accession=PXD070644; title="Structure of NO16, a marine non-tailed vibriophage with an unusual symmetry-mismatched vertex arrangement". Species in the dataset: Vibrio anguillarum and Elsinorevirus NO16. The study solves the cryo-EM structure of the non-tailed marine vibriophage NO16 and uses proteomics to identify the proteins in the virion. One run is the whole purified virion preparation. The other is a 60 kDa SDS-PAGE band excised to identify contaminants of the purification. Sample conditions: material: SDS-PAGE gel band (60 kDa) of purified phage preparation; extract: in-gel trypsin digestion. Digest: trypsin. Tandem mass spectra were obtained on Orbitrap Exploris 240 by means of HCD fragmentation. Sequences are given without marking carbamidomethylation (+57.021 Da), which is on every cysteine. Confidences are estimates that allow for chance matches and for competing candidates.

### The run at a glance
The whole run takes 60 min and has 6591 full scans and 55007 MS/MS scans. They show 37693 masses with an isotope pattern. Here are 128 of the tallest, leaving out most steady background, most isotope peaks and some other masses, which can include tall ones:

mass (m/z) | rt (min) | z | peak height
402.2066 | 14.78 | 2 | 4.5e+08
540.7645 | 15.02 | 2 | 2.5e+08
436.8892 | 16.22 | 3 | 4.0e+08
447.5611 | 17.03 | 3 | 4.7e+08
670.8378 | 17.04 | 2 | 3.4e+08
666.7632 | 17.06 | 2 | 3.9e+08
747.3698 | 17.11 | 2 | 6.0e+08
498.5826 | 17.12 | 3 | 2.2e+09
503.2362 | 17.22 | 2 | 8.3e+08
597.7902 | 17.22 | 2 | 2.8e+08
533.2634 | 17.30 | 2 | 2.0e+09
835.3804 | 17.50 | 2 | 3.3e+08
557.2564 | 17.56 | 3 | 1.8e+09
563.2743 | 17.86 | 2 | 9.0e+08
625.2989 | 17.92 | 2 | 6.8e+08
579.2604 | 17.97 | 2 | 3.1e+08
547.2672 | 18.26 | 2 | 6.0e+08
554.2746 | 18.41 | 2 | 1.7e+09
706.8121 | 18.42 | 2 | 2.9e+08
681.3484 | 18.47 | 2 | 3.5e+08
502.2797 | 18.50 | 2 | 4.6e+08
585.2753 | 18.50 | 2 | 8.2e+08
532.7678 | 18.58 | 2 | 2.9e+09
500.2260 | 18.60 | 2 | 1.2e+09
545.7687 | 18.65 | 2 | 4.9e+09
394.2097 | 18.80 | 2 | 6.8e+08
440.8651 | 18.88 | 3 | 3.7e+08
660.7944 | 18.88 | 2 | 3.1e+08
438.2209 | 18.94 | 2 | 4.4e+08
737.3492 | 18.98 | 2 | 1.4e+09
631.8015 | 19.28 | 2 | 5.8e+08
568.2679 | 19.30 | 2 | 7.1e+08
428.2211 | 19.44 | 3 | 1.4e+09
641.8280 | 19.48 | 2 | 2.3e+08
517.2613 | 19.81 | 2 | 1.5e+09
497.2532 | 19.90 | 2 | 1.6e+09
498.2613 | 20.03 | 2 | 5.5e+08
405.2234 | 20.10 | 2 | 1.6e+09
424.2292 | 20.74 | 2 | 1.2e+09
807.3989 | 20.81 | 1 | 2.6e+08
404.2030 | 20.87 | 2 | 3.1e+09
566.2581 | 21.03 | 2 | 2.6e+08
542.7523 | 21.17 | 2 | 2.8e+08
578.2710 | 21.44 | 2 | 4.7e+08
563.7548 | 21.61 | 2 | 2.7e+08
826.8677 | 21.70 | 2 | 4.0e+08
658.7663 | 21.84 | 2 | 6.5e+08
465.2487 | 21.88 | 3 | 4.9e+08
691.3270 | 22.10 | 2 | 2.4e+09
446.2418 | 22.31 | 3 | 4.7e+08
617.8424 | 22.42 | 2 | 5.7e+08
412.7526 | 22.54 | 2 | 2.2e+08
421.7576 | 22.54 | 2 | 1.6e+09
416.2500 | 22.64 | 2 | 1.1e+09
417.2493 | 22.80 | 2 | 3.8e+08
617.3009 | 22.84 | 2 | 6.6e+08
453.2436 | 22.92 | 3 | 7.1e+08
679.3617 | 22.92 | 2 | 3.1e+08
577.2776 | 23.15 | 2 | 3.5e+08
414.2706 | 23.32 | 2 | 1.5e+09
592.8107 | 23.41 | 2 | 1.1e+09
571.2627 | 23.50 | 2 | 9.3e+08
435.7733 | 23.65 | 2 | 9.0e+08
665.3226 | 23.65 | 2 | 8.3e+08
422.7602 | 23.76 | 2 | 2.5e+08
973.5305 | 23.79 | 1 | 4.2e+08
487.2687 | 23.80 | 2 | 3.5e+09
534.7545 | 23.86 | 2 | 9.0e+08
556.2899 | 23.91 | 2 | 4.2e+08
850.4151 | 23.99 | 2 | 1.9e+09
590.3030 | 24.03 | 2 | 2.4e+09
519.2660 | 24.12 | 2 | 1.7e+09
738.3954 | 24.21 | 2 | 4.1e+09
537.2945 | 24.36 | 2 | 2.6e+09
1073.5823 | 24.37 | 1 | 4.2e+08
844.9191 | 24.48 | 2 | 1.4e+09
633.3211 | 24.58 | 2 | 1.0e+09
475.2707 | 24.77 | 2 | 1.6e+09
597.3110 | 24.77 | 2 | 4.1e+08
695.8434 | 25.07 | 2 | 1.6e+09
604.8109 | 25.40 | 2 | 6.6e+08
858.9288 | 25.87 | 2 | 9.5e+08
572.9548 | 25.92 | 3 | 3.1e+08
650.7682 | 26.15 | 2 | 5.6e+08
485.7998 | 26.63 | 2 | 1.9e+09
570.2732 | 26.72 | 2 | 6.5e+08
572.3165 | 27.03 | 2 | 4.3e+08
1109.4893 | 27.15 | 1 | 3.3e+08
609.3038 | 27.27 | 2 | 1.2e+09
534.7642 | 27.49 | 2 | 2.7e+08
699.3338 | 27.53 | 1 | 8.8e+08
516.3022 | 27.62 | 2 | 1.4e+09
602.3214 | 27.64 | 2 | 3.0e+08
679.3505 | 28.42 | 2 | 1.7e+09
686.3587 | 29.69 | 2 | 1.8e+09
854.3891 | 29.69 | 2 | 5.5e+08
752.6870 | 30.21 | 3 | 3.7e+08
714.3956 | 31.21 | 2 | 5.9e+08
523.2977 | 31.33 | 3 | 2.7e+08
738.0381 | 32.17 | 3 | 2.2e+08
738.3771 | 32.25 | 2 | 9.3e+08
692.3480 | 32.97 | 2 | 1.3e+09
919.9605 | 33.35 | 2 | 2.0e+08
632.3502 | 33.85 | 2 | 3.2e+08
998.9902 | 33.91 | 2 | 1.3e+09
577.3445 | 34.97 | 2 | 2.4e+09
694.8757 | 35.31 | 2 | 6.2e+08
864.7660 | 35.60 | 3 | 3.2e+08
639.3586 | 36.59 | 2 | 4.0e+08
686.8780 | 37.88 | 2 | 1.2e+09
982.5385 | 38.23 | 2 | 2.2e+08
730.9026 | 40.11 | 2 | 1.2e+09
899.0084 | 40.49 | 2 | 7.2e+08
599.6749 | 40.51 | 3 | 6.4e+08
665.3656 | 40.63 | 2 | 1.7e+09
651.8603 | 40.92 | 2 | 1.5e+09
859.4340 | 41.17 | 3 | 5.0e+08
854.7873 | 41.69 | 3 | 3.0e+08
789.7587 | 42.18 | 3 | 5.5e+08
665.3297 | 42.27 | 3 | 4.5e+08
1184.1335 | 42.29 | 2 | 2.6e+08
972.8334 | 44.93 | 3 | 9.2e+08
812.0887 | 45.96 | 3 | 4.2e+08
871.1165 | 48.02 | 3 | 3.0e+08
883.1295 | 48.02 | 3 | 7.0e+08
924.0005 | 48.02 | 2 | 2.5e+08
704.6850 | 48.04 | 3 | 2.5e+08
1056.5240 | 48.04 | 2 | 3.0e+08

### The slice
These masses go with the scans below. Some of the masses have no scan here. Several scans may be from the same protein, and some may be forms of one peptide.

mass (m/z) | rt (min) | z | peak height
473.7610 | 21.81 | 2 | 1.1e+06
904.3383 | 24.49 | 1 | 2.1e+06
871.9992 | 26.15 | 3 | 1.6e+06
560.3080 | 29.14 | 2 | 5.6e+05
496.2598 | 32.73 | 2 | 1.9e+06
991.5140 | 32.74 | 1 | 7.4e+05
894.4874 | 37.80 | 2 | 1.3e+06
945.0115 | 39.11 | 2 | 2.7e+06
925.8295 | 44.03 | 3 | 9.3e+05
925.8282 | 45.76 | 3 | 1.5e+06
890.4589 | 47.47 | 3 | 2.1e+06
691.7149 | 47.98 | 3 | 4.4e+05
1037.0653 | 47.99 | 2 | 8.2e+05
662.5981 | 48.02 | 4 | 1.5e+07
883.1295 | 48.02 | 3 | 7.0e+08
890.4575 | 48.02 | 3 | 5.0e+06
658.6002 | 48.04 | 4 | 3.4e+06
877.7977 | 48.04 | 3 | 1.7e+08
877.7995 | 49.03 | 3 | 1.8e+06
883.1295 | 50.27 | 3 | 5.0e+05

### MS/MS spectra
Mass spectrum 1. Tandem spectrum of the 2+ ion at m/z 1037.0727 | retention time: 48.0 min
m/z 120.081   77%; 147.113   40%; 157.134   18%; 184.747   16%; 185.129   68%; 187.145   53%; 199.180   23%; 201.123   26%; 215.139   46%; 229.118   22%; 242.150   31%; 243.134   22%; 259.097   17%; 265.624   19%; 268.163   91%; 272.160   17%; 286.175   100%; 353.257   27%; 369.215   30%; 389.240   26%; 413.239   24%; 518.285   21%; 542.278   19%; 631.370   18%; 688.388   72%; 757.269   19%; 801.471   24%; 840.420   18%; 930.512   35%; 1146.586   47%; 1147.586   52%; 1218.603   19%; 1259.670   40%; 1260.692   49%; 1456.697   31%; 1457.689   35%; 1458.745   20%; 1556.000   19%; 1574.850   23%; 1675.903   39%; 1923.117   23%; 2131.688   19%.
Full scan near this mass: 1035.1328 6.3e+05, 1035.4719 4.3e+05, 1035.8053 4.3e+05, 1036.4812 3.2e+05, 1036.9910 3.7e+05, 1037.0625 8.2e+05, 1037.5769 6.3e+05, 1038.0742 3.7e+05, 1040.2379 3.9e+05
Interpreted peaks: b3 = 286.175 | b3-H2O = 268.163 | y6 = 688.388 | b2 = 185.129 | internal TL-CO = 187.145 | y10 M+1 = 1147.586 | y10 = 1146.586 | internal TL = 215.139 | y11 = 1259.670 | y1 = 147.113 | y8 = 930.512 | y3 = 389.240 | internal TV = 201.123 | internal EIGL = 413.239 | y7 = 801.471 | internal EI = 243.134 | y4 = 518.285 | y5 = 631.370 | a2 = 157.134 | internal LTG = 272.160
Interpretation: IATLTGGTVISEEIGLELEK
Assignment confidence: almost certain, 99%

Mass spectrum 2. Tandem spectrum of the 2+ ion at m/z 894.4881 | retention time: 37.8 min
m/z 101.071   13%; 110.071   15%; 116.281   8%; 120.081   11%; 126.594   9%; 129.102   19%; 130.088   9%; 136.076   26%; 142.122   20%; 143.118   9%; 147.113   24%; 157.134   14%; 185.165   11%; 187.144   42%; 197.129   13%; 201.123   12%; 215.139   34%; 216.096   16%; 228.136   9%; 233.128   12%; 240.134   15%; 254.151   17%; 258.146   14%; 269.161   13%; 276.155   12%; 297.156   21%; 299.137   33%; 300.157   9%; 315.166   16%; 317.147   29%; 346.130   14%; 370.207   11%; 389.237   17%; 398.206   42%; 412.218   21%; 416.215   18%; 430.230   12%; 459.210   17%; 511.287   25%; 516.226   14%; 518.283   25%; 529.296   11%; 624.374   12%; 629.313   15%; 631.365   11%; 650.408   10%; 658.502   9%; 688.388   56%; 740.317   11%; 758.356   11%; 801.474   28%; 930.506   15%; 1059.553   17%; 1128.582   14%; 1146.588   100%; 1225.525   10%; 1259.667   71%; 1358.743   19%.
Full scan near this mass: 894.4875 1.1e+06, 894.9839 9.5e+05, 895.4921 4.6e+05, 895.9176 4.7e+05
Relative to scan 1, this peptide measures about 285.17 Da lighter. Recurring here: that scan's y3, y4, y5, y6, y7, y8, y10 and y11.
Interpreted peaks: y10 = 1146.588 | y11 = 1259.667 | y6 = 688.388 | a2 = 187.144 | b2 = 215.139 | internal TGGT = 317.147 | y7 = 801.474 | b6-H2O = 511.287 | y4 = 518.283 | y1 = 147.113 | b5-H2O = 412.218 | y12 = 1358.743 | y1-H2O = 129.102 | y9 = 1059.553 | b3-H2O = 254.151 | internal ISEE = 459.210 | y3 = 389.237 | internal GGTV = 315.166 | internal TGG = 216.096 | y8 = 930.506 | y10-H2O = 1128.582 | y2-H2O = 258.146 | b2-H2O = 197.129 | b5 = 430.230 | internal TV = 201.123 | y2 = 276.155 | b7-H2O = 624.374 | y5 = 631.365 | b6 = 529.296 | internal EIG = 300.157 | y1-NH3 = 130.088
Interpretation: LTGGTVISEEIGLELEK
Assignment confidence: almost certain, 99%

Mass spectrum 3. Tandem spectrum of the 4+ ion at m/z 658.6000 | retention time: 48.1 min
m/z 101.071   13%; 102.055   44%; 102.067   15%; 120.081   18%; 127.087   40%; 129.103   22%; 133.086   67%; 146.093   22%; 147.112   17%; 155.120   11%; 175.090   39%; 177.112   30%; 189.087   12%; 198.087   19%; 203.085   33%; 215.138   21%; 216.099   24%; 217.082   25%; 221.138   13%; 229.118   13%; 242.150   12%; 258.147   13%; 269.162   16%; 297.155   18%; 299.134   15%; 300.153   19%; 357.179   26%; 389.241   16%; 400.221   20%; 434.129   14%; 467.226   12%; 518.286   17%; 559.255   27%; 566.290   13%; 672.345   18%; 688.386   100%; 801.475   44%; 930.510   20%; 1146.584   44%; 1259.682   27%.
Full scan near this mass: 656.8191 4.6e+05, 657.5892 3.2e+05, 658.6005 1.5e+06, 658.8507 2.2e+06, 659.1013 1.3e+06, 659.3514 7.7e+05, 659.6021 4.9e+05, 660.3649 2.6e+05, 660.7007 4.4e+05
Against scan 1, the neutral mass is about 558.24 Da heavier. Recurring here: that scan's y1, y3, y4, y6, y7, y8, y10 and y11.
Interpreted peaks: y6 = 688.386 | E immonium = 102.055 | y7 = 801.475 | y10 = 1146.584 | a2 = 175.090 | b2 = 203.085 | y11 = 1259.682 | b5 = 559.255 | internal LQD = 357.179 | internal SE = 217.082 | internal TGG = 216.099 | y1-H2O = 129.103 | internal TL = 215.138 | y8 = 930.510 | internal DIA = 300.153 | internal TGG-H2O = 198.087 | b6 = 672.345 | y4 = 518.286 | y1 = 147.112 | y3 = 389.241 | internal DI = 229.118 | y2-H2O = 258.147 | Q immonium = 101.071 | internal SE-CO = 189.087 | internal LQ = 242.150
Interpretation: AMLQDIATLTGGTVISEEIGLELEK
Assignment confidence: highly likely, 90%

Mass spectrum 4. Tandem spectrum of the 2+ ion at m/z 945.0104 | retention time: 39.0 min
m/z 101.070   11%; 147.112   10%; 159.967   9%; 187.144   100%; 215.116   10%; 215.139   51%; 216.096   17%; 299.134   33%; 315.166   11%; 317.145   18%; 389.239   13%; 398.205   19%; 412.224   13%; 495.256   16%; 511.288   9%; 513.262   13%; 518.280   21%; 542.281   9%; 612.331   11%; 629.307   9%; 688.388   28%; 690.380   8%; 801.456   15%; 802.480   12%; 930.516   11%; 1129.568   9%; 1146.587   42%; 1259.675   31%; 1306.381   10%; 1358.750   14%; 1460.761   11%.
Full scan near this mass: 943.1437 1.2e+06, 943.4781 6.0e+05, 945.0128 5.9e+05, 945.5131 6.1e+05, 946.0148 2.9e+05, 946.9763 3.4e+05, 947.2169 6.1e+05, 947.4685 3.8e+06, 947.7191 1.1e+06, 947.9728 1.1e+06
Against scan 2, the neutral mass is about 101.04 Da heavier. Recurring here: that scan's y1, y3, y4, y6, y8, y10, y11 and y12.
Interpreted peaks: a2 = 187.144 | b2 = 215.139 | y10 = 1146.587 | y11 = 1259.675 | y6 = 688.388 | y4 = 518.280 | internal TGGT = 317.145 | internal TGG = 216.096 | y12 = 1358.750 | b5-H2O = 412.224 | b6-H2O = 513.262 | y3 = 389.239 | b7-H2O = 612.331 | internal GGTV = 315.166 | y8 = 930.516 | y1 = 147.112 | y10-NH3 = 1129.568
Interpretation: TLTGGTVISEEIGLELEK
Assignment confidence: almost certain, 99%

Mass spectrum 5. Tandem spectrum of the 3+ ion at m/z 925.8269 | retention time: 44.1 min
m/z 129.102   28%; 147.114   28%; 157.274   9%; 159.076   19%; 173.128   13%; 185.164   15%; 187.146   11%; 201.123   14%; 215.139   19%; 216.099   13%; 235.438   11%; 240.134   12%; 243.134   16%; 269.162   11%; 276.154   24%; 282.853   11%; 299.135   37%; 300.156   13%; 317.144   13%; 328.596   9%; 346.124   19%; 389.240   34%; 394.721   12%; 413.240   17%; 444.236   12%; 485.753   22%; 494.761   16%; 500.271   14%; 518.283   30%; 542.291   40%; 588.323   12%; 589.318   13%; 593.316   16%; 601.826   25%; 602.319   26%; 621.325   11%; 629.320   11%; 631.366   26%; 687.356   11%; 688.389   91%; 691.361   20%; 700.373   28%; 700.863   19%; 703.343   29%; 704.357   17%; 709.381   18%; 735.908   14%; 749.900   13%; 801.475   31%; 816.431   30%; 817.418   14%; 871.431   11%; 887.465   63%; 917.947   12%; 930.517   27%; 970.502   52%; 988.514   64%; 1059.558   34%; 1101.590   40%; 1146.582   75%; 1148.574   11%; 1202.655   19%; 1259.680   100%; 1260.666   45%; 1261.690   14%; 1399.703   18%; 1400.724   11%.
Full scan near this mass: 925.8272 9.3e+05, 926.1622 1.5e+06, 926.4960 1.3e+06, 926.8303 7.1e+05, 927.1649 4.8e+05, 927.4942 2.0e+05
Compared with scan 3, the neutral mass is about 144.09 Da heavier. Recurring here: scan 3's y1, y3, y4, y6, y7, y8 and y10. Moved by the same mass: scan 3's b5 to 703.343 (b6 here), b6 to 816.431 (b7 here).
Interpreted peaks: b12 = 1259.680 | y6 = 688.389 | y10 = 1146.582 | b9 = 988.514 | b8 = 887.465 | b9-H2O = 970.502 | b10-H2O++ = 542.291 | b10 = 1101.590 | y9 = 1059.558 | y3 = 389.240 | y7 = 801.475 | y4 = 518.283 | b7 = 816.431 | b6 = 703.343 | b14-H2O++ = 700.373 | y1-H2O = 129.102 | y1 = 147.114 | y8 = 930.517 | y5 = 631.366 | b11++ = 601.826 | y2 = 276.154 | b9-H2O++ = 485.753 | internal TL = 215.139 | internal SEE = 346.124 | internal TG = 159.076 | b11 = 1202.655 | b14-NH3++ = 700.863 | b14++ = 709.381 | internal EIGL = 413.240 | internal EI = 243.134 | b9++ = 494.761 | b11-NH3++ = 593.316 | y4-H2O = 500.271 | internal TV = 201.123 | internal DIA = 300.156 | b15-H2O++ = 749.900 | internal TGGT = 317.144 | internal TGG = 216.099 | internal TV-CO = 173.128 | b8++ = 444.236 | b5 = 588.323 | b14-NH3 = 1400.724 | internal TL-CO = 187.146 | b12-H2O++ = 621.325
Interpretation: KAM(+15.99)LQDIATLTGGTVISEEIGLELEK
Assignment confidence: almost certain, 99%

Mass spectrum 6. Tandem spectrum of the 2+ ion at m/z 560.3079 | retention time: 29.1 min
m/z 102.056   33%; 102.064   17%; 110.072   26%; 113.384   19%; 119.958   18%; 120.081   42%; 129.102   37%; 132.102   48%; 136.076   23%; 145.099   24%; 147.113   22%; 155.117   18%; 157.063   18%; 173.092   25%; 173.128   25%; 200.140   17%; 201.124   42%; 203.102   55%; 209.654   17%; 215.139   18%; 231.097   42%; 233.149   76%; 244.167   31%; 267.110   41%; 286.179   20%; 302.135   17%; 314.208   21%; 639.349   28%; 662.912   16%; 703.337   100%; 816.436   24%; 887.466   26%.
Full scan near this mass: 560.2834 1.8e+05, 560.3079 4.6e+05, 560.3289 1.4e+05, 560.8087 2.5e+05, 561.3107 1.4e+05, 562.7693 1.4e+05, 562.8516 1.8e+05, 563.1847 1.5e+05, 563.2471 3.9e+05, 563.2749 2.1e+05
Interpreted peaks: y2 = 233.149 | y1 = 132.102 | b6-CH4SO = 639.349 | b8 = 887.466 | b7 = 816.436 | y3-H2O = 286.179 | y2-H2O = 215.139 | b2 = 200.140
Interpretation: KAM(+15.99)LQDIATL
Assignment confidence: almost certain, 99%

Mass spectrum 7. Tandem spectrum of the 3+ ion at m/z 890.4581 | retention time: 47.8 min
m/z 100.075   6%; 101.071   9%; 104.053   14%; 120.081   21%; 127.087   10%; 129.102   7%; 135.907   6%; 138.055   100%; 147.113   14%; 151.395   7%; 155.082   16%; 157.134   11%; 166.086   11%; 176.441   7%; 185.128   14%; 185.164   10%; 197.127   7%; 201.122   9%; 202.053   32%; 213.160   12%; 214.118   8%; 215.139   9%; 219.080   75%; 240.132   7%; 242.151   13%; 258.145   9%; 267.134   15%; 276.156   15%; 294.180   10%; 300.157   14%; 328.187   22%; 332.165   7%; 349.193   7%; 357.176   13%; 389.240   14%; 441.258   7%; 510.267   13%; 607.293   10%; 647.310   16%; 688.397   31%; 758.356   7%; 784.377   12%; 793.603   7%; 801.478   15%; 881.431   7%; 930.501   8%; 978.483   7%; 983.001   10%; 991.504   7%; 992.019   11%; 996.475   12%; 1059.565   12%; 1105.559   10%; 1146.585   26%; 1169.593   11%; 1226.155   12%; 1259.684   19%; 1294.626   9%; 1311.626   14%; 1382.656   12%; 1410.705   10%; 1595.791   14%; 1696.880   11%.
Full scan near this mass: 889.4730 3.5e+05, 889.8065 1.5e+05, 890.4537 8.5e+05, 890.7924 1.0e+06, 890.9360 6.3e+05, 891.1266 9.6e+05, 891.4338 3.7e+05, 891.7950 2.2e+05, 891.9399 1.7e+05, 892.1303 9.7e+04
Interpreted peaks: none made
Interpretation: no confident match

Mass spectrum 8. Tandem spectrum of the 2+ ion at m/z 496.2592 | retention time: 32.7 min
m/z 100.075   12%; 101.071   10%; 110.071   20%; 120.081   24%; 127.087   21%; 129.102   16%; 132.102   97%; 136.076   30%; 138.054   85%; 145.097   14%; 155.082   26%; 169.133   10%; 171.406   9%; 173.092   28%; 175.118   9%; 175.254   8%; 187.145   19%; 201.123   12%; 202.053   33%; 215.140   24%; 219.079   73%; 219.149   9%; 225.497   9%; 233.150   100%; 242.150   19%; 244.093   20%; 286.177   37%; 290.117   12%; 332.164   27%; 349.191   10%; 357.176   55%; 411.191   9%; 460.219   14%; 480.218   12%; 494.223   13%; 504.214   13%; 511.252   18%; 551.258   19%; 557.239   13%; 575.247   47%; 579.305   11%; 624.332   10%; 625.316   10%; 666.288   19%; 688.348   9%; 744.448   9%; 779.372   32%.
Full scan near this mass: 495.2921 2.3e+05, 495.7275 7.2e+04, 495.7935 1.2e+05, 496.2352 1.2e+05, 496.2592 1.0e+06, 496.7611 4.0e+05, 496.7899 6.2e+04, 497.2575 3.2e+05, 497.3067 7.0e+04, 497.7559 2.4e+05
Interpreted peaks: y2 = 233.150 | y1 = 132.102 | b2 = 219.079 | internal LQD = 357.176 | b5 = 575.247 | y3-H2O = 286.177 | b3 = 332.164 | b2-CH4SO = 155.082 | y2-H2O = 215.140 | b5-CH4SO = 511.252 | b4 = 460.219 | internal M(+15.99)LQD = 504.214 | b5-H2O = 557.239 | b6-CH4SO = 624.332 | Q immonium = 101.071
Interpretation: AM(+15.99)LQDIATL
Assignment confidence: almost certain, 99%

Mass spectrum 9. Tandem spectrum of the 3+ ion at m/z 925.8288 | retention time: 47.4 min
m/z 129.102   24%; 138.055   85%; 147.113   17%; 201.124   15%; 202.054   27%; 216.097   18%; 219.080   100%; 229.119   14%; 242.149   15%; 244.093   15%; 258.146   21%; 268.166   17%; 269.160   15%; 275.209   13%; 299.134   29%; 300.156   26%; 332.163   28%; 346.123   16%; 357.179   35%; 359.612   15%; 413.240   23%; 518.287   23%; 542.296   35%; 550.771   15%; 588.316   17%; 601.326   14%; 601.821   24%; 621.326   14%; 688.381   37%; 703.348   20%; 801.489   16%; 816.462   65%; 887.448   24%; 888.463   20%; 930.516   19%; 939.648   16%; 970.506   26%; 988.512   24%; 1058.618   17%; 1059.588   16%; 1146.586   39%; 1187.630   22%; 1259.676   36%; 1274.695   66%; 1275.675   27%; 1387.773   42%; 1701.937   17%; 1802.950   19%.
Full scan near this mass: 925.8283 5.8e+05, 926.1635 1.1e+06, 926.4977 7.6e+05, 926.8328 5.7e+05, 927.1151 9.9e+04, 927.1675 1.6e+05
Same precursor as scan 5, but 3 min later. The peaks in common include that scan's b9, b11++, b12, y1, y4, y6, y8 and y10.
Interpreted peaks: y10 = 1146.586 | y6 = 688.381 | b12 = 1259.676 | b10-H2O++ = 542.296 | internal LQD = 357.179 | internal AM(+15.99)L = 332.163 | internal DIA = 300.156 | b9-H2O = 970.506 | b9 = 988.512 | y1-H2O = 129.102 | b11++ = 601.821 | b8 = 887.448 | y4 = 518.287 | internal EIGL = 413.240 | y2-H2O = 258.146 | b6 = 703.348 | y8 = 930.516 | internal TGG = 216.097 | y1 = 147.113 | b5 = 588.316 | internal SEE = 346.123 | b12-H2O++ = 621.326
Interpretation: KAM(+15.99)LQDIATLTGGTVISEEIGLELEK
Assignment confidence: highly likely, 90%

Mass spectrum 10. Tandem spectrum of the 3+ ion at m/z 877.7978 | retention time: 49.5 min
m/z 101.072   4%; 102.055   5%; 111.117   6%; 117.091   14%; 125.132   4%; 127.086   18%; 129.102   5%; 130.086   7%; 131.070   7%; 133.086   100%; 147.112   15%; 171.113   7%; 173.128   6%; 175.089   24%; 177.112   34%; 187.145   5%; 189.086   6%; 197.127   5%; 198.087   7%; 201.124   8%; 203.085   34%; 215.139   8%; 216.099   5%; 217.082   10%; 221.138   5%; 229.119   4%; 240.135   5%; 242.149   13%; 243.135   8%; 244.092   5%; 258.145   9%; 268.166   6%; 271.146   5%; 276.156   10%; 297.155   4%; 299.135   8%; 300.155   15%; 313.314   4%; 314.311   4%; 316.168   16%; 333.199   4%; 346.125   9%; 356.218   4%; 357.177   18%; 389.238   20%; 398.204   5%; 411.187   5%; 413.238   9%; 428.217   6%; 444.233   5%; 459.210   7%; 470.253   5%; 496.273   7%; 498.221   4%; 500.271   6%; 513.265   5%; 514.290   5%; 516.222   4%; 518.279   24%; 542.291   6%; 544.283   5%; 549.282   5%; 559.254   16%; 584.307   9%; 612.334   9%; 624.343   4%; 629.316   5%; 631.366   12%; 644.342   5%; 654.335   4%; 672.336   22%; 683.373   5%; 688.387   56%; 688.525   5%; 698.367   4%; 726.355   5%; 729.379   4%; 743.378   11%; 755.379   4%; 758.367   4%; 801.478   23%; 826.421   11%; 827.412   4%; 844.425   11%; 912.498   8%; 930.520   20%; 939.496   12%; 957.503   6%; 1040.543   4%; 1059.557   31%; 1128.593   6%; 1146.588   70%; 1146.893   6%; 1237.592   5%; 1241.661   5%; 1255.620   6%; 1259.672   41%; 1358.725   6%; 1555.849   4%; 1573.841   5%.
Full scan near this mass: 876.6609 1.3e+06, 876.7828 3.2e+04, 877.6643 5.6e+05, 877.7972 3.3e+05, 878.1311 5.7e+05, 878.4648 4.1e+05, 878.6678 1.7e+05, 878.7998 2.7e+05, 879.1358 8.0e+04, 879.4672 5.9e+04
The same neutral mass as scan 3, at another charge. The peaks in common include scan 3's y1, y3, y4, y6, y7, y8, y10 and y11.
Interpreted peaks: y10 = 1146.588 | y6 = 688.387 | y11 = 1259.672 | b2 = 203.085 | y9 = 1059.557 | y4 = 518.279 | a2 = 175.089 | y7 = 801.478 | b6 = 672.336 | y8 = 930.520 | y3 = 389.238 | internal LQD = 357.177 | b3 = 316.168 | b5 = 559.254 | internal DIA = 300.155 | y1 = 147.112 | internal LQ = 242.149 | b9-H2O = 939.496 | y5 = 631.366 | b8-H2O = 826.421 | b8 = 844.425 | b7 = 743.378 | internal SE = 217.082 | y2 = 276.156 | y2-H2O = 258.145 | internal SEE = 346.125 | internal EIGL = 413.238 | internal TL = 215.139 | internal EI = 243.135 | internal TV = 201.124 | y8-H2O = 912.498 | internal ISEE = 459.210 | internal IG = 171.113 | y1-NH3 = 130.086 | internal TGG-H2O = 198.087 | b13-H2O = 1255.620 | y10-H2O = 1128.593 | internal TV-CO = 173.128 | internal QDIA = 428.217 | y4-H2O = 500.271 | y12 = 1358.725 | b9 = 957.503 | internal SE-CO = 189.086 | y1-H2O = 129.102 | E immonium = 102.055 | internal TL-H2O = 197.127 | internal TL-CO = 187.145 | internal QD = 244.092 | a6 = 644.342 | internal TGG = 216.099 | y15 = 1573.841 | y11-H2O = 1241.661 | b7-NH3 = 726.355 | b4 = 444.233 | b10-H2O = 1040.543 | b8-NH3 = 827.412 | Q immonium = 101.072 | y15-H2O = 1555.849 | internal DI = 229.119 | b6-H2O = 654.335 | internal LEL = 356.218
Interpretation: AMLQDIATLTGGTVISEEIGLELEK
Assignment confidence: almost certain, 99%

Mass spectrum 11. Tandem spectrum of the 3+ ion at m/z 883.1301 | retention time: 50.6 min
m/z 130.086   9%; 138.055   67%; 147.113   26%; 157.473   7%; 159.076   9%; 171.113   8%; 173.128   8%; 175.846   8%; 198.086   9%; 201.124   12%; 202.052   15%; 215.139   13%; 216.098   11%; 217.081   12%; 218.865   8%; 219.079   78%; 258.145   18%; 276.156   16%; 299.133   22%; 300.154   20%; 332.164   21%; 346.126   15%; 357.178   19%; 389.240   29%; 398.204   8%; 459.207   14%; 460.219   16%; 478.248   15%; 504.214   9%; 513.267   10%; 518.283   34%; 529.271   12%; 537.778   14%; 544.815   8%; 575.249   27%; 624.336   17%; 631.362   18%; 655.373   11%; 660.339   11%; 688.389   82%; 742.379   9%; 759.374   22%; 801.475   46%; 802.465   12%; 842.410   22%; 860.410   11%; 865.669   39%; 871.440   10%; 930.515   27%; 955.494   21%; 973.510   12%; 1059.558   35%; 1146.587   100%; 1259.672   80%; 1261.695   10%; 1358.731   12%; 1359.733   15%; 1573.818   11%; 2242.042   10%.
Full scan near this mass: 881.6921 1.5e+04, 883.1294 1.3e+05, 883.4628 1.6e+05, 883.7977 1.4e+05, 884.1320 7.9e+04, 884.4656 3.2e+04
Relative to scan 10, this peptide measures about 16.00 Da heavier. Recurring here: that scan's y6, y7, y8, y9, y10, y11, y12 and y15. Moved by the same mass: that scan's b2 to 219.079, b3 to 332.164, b4 to 460.219, b5 to 575.249, b7 to 759.374.
Interpreted peaks: y10 = 1146.587 | y6 = 688.389 | y11 = 1259.672 | b2 = 219.079 | y7 = 801.475 | y9 = 1059.558 | y4 = 518.283 | y3 = 389.240 | b5 = 575.249 | y8 = 930.515 | y1 = 147.113 | b7 = 759.374 | b8-H2O = 842.410 | b3 = 332.164 | b9-H2O = 955.494 | internal DIA = 300.154 | internal LQD = 357.178 | y2-H2O = 258.145 | y5 = 631.362 | b6-CH4SO = 624.336 | y2 = 276.156 | b4 = 460.219 | internal SEE = 346.126 | y12 M+1 = 1359.733 | internal ISEE = 459.207 | internal TL = 215.139 | b9 = 973.510 | y12 = 1358.731 | internal SE = 217.081 | internal TV = 201.124 | y15 = 1573.818 | internal TGG = 216.098 | b8 = 860.410 | y1-NH3 = 130.086 | internal M(+15.99)LQD = 504.214 | internal TGG-H2O = 198.086 | internal TG = 159.076 | internal IG = 171.113 | internal TV-CO = 173.128
Interpretation: AM(+15.99)LQDIATLTGGTVISEEIGLELEK
Assignment confidence: almost certain, 99%

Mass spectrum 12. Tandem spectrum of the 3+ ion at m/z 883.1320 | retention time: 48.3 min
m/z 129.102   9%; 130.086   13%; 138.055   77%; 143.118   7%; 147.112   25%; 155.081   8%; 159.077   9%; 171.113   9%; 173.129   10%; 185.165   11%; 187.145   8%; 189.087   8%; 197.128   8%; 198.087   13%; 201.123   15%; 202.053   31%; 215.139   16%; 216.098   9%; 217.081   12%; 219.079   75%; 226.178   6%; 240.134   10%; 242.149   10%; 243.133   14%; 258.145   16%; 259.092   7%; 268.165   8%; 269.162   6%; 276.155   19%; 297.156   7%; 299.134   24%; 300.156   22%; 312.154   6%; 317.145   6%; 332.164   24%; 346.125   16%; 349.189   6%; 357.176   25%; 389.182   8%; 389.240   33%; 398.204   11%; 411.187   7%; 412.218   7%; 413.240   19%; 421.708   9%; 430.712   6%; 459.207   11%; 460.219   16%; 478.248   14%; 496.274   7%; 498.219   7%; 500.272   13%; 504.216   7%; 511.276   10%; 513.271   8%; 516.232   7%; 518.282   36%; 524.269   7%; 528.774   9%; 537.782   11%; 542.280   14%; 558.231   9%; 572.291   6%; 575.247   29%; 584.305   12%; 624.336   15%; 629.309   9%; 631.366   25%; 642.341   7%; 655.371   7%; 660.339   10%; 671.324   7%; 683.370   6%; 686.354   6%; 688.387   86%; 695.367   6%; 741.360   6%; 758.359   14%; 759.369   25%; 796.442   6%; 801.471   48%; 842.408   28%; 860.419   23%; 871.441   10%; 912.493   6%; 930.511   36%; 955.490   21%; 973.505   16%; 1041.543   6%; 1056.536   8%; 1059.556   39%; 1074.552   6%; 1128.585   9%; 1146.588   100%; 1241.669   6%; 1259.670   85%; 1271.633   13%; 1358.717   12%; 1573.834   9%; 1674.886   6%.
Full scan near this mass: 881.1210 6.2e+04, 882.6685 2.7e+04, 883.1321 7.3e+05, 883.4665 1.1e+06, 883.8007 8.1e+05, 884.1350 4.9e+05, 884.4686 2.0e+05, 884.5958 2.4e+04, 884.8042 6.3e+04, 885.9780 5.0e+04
Same precursor as scan 11, but 2 min earlier. Shared peaks include scan 11's y5, y6, y7, y8, y9, y10, y11 and y15.
Interpreted peaks: y10 = 1146.588 | y6 = 688.387 | y11 = 1259.670 | b2 = 219.079 | y7 = 801.471 | y9 = 1059.556 | y8 = 930.511 | y4 = 518.282 | y3 = 389.240 | b5 = 575.247 | b8-H2O = 842.408 | y1 = 147.112 | internal LQD = 357.176 | b7 = 759.369 | y5 = 631.366 | b3 = 332.164 | b8 = 860.419 | internal DIA = 300.156 | b9-H2O = 955.490 | internal EIGL = 413.240 | y2 = 276.155 | b4 = 460.219 | internal SEE = 346.125 | y2-H2O = 258.145 | b9 = 973.505 | internal TL = 215.139 | internal TV = 201.123 | b6-CH4SO = 624.336 | internal EI = 243.133 | y4-H2O = 500.272 | b13-H2O = 1271.633 | y1-NH3 = 130.086 | internal TGG-H2O = 198.087 | internal SE = 217.081 | internal ISEE = 459.207 | internal TV-CO = 173.129 | internal LQ = 242.149 | internal TGG = 216.098 | y15 = 1573.834 | y1-H2O = 129.102 | internal TG = 159.077 | internal IG = 171.113 | y10-H2O = 1128.585 | b10-H2O = 1056.536 | internal TL-H2O = 197.128 | internal TL-CO = 187.145 | b3-CH4SO = 268.165 | internal M(+15.99)LQ = 389.182 | b2-CH4SO = 155.081 | internal SE-CO = 189.087 | internal IG-CO = 143.118 | internal EE = 259.092 | y9-H2O = 1041.543 | b7-CH4SO = 695.367 | b10 = 1074.552 | internal TGGT = 317.145 | y16 = 1674.886 | y8-H2O = 912.493 | b7-H2O = 741.360 | y11-H2O = 1241.669
Interpretation: AM(+15.99)LQDIATLTGGTVISEEIGLELEK
Assignment confidence: almost certain, 99%

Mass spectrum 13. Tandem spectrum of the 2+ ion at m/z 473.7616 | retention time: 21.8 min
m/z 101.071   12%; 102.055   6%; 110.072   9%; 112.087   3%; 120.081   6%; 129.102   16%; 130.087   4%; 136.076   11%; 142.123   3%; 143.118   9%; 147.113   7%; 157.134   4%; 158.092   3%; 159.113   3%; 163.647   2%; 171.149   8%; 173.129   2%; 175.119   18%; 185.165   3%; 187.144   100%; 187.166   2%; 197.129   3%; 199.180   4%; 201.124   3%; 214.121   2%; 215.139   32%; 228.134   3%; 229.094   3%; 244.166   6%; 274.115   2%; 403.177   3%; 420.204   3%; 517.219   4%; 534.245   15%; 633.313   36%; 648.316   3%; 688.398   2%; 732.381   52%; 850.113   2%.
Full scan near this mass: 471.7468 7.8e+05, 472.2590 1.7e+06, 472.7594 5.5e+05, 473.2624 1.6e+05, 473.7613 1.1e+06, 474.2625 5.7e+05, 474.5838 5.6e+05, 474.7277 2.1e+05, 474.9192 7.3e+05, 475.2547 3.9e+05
Interpreted peaks: a2 = 187.144 | y6 = 732.381 | y5 = 633.313 | b2 = 215.139 | y1 = 175.119 | y4 = 534.245 | y4-NH3 = 517.219 | y1-NH3 = 158.092 | R-NH3 immonium = 112.087 | y3 = 420.204 | internal NN = 229.094 | y3-NH3 = 403.177 | b2-H2O = 197.129 | internal VN = 214.121
Interpretation: TLVVNNMR
Assignment confidence: almost certain, 99%

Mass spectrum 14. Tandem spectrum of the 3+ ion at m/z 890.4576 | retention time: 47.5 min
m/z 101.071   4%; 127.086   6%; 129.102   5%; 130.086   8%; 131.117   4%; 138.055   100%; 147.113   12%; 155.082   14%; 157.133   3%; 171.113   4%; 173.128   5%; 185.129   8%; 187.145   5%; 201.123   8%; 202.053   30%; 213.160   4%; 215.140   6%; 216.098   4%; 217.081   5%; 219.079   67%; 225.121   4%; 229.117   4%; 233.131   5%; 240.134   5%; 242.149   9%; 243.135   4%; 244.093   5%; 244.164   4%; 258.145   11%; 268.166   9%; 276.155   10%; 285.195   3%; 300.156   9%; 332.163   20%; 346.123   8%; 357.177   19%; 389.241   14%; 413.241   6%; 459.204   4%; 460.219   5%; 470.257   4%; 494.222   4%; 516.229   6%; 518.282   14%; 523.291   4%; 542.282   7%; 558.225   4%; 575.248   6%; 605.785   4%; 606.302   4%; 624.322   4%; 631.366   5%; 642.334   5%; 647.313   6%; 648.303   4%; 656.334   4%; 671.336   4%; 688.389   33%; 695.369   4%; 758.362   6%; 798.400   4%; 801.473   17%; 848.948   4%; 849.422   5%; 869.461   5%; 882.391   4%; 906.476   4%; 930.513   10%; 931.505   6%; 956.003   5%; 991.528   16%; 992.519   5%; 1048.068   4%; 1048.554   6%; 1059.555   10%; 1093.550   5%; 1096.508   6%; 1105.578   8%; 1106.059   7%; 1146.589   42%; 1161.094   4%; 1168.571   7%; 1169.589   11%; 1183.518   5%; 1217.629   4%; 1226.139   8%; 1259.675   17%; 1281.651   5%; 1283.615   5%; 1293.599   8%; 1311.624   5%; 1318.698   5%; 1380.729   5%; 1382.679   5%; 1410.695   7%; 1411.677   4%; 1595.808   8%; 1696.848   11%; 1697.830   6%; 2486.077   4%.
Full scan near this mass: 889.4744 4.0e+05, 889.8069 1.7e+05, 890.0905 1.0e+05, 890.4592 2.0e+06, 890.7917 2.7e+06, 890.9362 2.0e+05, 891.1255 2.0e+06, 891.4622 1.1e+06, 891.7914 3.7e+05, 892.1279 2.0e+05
Interpreted peaks: none made
Interpretation: none found

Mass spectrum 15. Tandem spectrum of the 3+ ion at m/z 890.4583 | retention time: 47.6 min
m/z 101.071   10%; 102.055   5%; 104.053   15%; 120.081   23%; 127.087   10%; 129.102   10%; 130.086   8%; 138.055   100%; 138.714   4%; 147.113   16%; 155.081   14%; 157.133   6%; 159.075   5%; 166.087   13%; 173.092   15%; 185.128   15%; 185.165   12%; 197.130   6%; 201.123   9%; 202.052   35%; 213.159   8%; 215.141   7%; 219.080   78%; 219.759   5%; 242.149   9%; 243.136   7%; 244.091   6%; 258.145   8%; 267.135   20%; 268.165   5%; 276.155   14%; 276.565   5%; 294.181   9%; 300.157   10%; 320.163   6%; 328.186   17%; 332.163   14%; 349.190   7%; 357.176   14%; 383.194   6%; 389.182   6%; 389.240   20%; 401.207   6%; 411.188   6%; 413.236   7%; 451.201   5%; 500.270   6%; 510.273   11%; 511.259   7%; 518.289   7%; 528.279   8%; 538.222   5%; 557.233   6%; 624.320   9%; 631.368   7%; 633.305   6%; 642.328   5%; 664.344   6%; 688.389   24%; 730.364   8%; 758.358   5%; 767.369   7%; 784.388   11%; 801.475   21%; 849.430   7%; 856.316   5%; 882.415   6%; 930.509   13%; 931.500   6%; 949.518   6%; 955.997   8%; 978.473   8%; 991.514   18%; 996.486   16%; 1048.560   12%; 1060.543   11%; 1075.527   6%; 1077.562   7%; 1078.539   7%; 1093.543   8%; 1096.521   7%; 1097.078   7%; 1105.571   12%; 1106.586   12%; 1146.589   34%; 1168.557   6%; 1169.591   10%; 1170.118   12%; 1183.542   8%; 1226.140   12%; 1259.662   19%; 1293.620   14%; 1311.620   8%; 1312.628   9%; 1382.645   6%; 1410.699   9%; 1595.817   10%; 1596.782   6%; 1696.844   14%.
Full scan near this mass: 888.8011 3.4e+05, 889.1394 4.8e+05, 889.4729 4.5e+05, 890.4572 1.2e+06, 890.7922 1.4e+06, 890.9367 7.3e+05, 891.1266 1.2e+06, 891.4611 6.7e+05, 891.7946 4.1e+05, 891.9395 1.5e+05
Interpreted peaks: none made
Interpretation: no peptide assigned

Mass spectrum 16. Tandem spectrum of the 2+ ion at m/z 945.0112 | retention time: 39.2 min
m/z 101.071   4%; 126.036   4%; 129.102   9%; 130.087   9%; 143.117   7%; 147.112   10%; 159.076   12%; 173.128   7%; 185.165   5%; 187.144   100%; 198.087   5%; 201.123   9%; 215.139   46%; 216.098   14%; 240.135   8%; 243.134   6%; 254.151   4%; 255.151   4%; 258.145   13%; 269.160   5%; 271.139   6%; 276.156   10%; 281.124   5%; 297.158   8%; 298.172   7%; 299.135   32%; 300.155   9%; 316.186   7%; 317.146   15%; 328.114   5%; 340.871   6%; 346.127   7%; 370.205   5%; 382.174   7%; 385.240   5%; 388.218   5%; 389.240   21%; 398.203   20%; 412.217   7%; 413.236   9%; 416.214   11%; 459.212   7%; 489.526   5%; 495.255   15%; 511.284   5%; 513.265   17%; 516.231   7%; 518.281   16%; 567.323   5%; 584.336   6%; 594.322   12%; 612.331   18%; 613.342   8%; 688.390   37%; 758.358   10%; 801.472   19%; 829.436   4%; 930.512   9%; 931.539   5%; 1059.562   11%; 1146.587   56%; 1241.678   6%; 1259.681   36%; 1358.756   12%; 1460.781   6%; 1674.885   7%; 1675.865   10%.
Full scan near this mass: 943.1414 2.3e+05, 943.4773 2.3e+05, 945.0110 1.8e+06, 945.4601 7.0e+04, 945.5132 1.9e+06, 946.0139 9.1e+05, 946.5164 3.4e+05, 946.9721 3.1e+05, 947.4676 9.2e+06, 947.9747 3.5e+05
The same precursor as scan 4 and at about the same time. The peaks in common include scan 4's y1, y3, y4, y6, y8, y10, y11 and y12.
Interpreted peaks: a2 = 187.144 | y10 = 1146.587 | b2 = 215.139 | y6 = 688.390 | y11 = 1259.681 | y3 = 389.240 | y7 = 801.472 | b7-H2O = 612.331 | b6-H2O = 513.265 | y4 = 518.281 | internal TGGT = 317.146 | internal TGG = 216.098 | y2-H2O = 258.145 | y12 = 1358.756 | internal TG = 159.076 | y9 = 1059.562 | y2 = 276.156 | y1 = 147.112 | y1-NH3 = 130.087 | y1-H2O = 129.102 | internal EIG = 300.155 | internal TV = 201.123 | internal EIGL = 413.236 | y8 = 930.512 | b5-H2O = 412.217 | internal TV-CO = 173.128 | b3-H2O = 298.172 | internal SEE = 346.127 | y16 = 1674.885 | b3 = 316.186 | internal ISEE = 459.212 | internal EI = 243.134 | y11-H2O = 1241.678 | internal TGG-H2O = 198.087 | internal SEE-H2O = 328.114 | y16-NH3++ = 829.436
Interpretation: TLTGGTVISEEIGLELEK
Assignment confidence: almost certain, 99%

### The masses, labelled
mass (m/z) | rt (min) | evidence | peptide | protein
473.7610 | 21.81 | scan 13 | TLVVNNMR | groL
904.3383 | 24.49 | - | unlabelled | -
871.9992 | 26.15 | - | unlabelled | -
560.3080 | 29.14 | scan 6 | KAM(+15.99)LQDIATL | groL
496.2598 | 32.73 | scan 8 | AM(+15.99)LQDIATL | groL
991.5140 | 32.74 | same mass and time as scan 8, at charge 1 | AM(+15.99)LQDIATL | groL
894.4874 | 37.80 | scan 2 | LTGGTVISEEIGLELEK | groL
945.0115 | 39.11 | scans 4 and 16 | TLTGGTVISEEIGLELEK | groL
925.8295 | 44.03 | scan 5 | KAM(+15.99)LQDIATLTGGTVISEEIGLELEK | groL
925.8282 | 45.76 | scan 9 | KAM(+15.99)LQDIATLTGGTVISEEIGLELEK | groL
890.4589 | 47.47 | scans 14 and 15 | unlabelled | -
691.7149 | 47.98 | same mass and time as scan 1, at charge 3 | IATLTGGTVISEEIGLELEK | groL
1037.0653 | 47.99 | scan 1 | IATLTGGTVISEEIGLELEK | groL
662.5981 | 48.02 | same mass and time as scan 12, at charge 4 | AM(+15.99)LQDIATLTGGTVISEEIGLELEK | groL
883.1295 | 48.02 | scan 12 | AM(+15.99)LQDIATLTGGTVISEEIGLELEK | groL
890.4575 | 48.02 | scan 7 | unlabelled | -
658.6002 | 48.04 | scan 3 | AMLQDIATLTGGTVISEEIGLELEK | groL
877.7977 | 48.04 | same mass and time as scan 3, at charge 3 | AMLQDIATLTGGTVISEEIGLELEK | groL
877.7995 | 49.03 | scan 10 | AMLQDIATLTGGTVISEEIGLELEK | groL
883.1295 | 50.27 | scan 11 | AM(+15.99)LQDIATLTGGTVISEEIGLELEK | groL

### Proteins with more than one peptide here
- Scans 1, 2, 3, 4, 5, 6, 8, 9, 10, 11, 12, 13 and 16: 8 peptides of Chaperonin GroEL (groL, A0ABD4KMS5). These scans cover residues 261-268 and 286-311 of its 544 residues.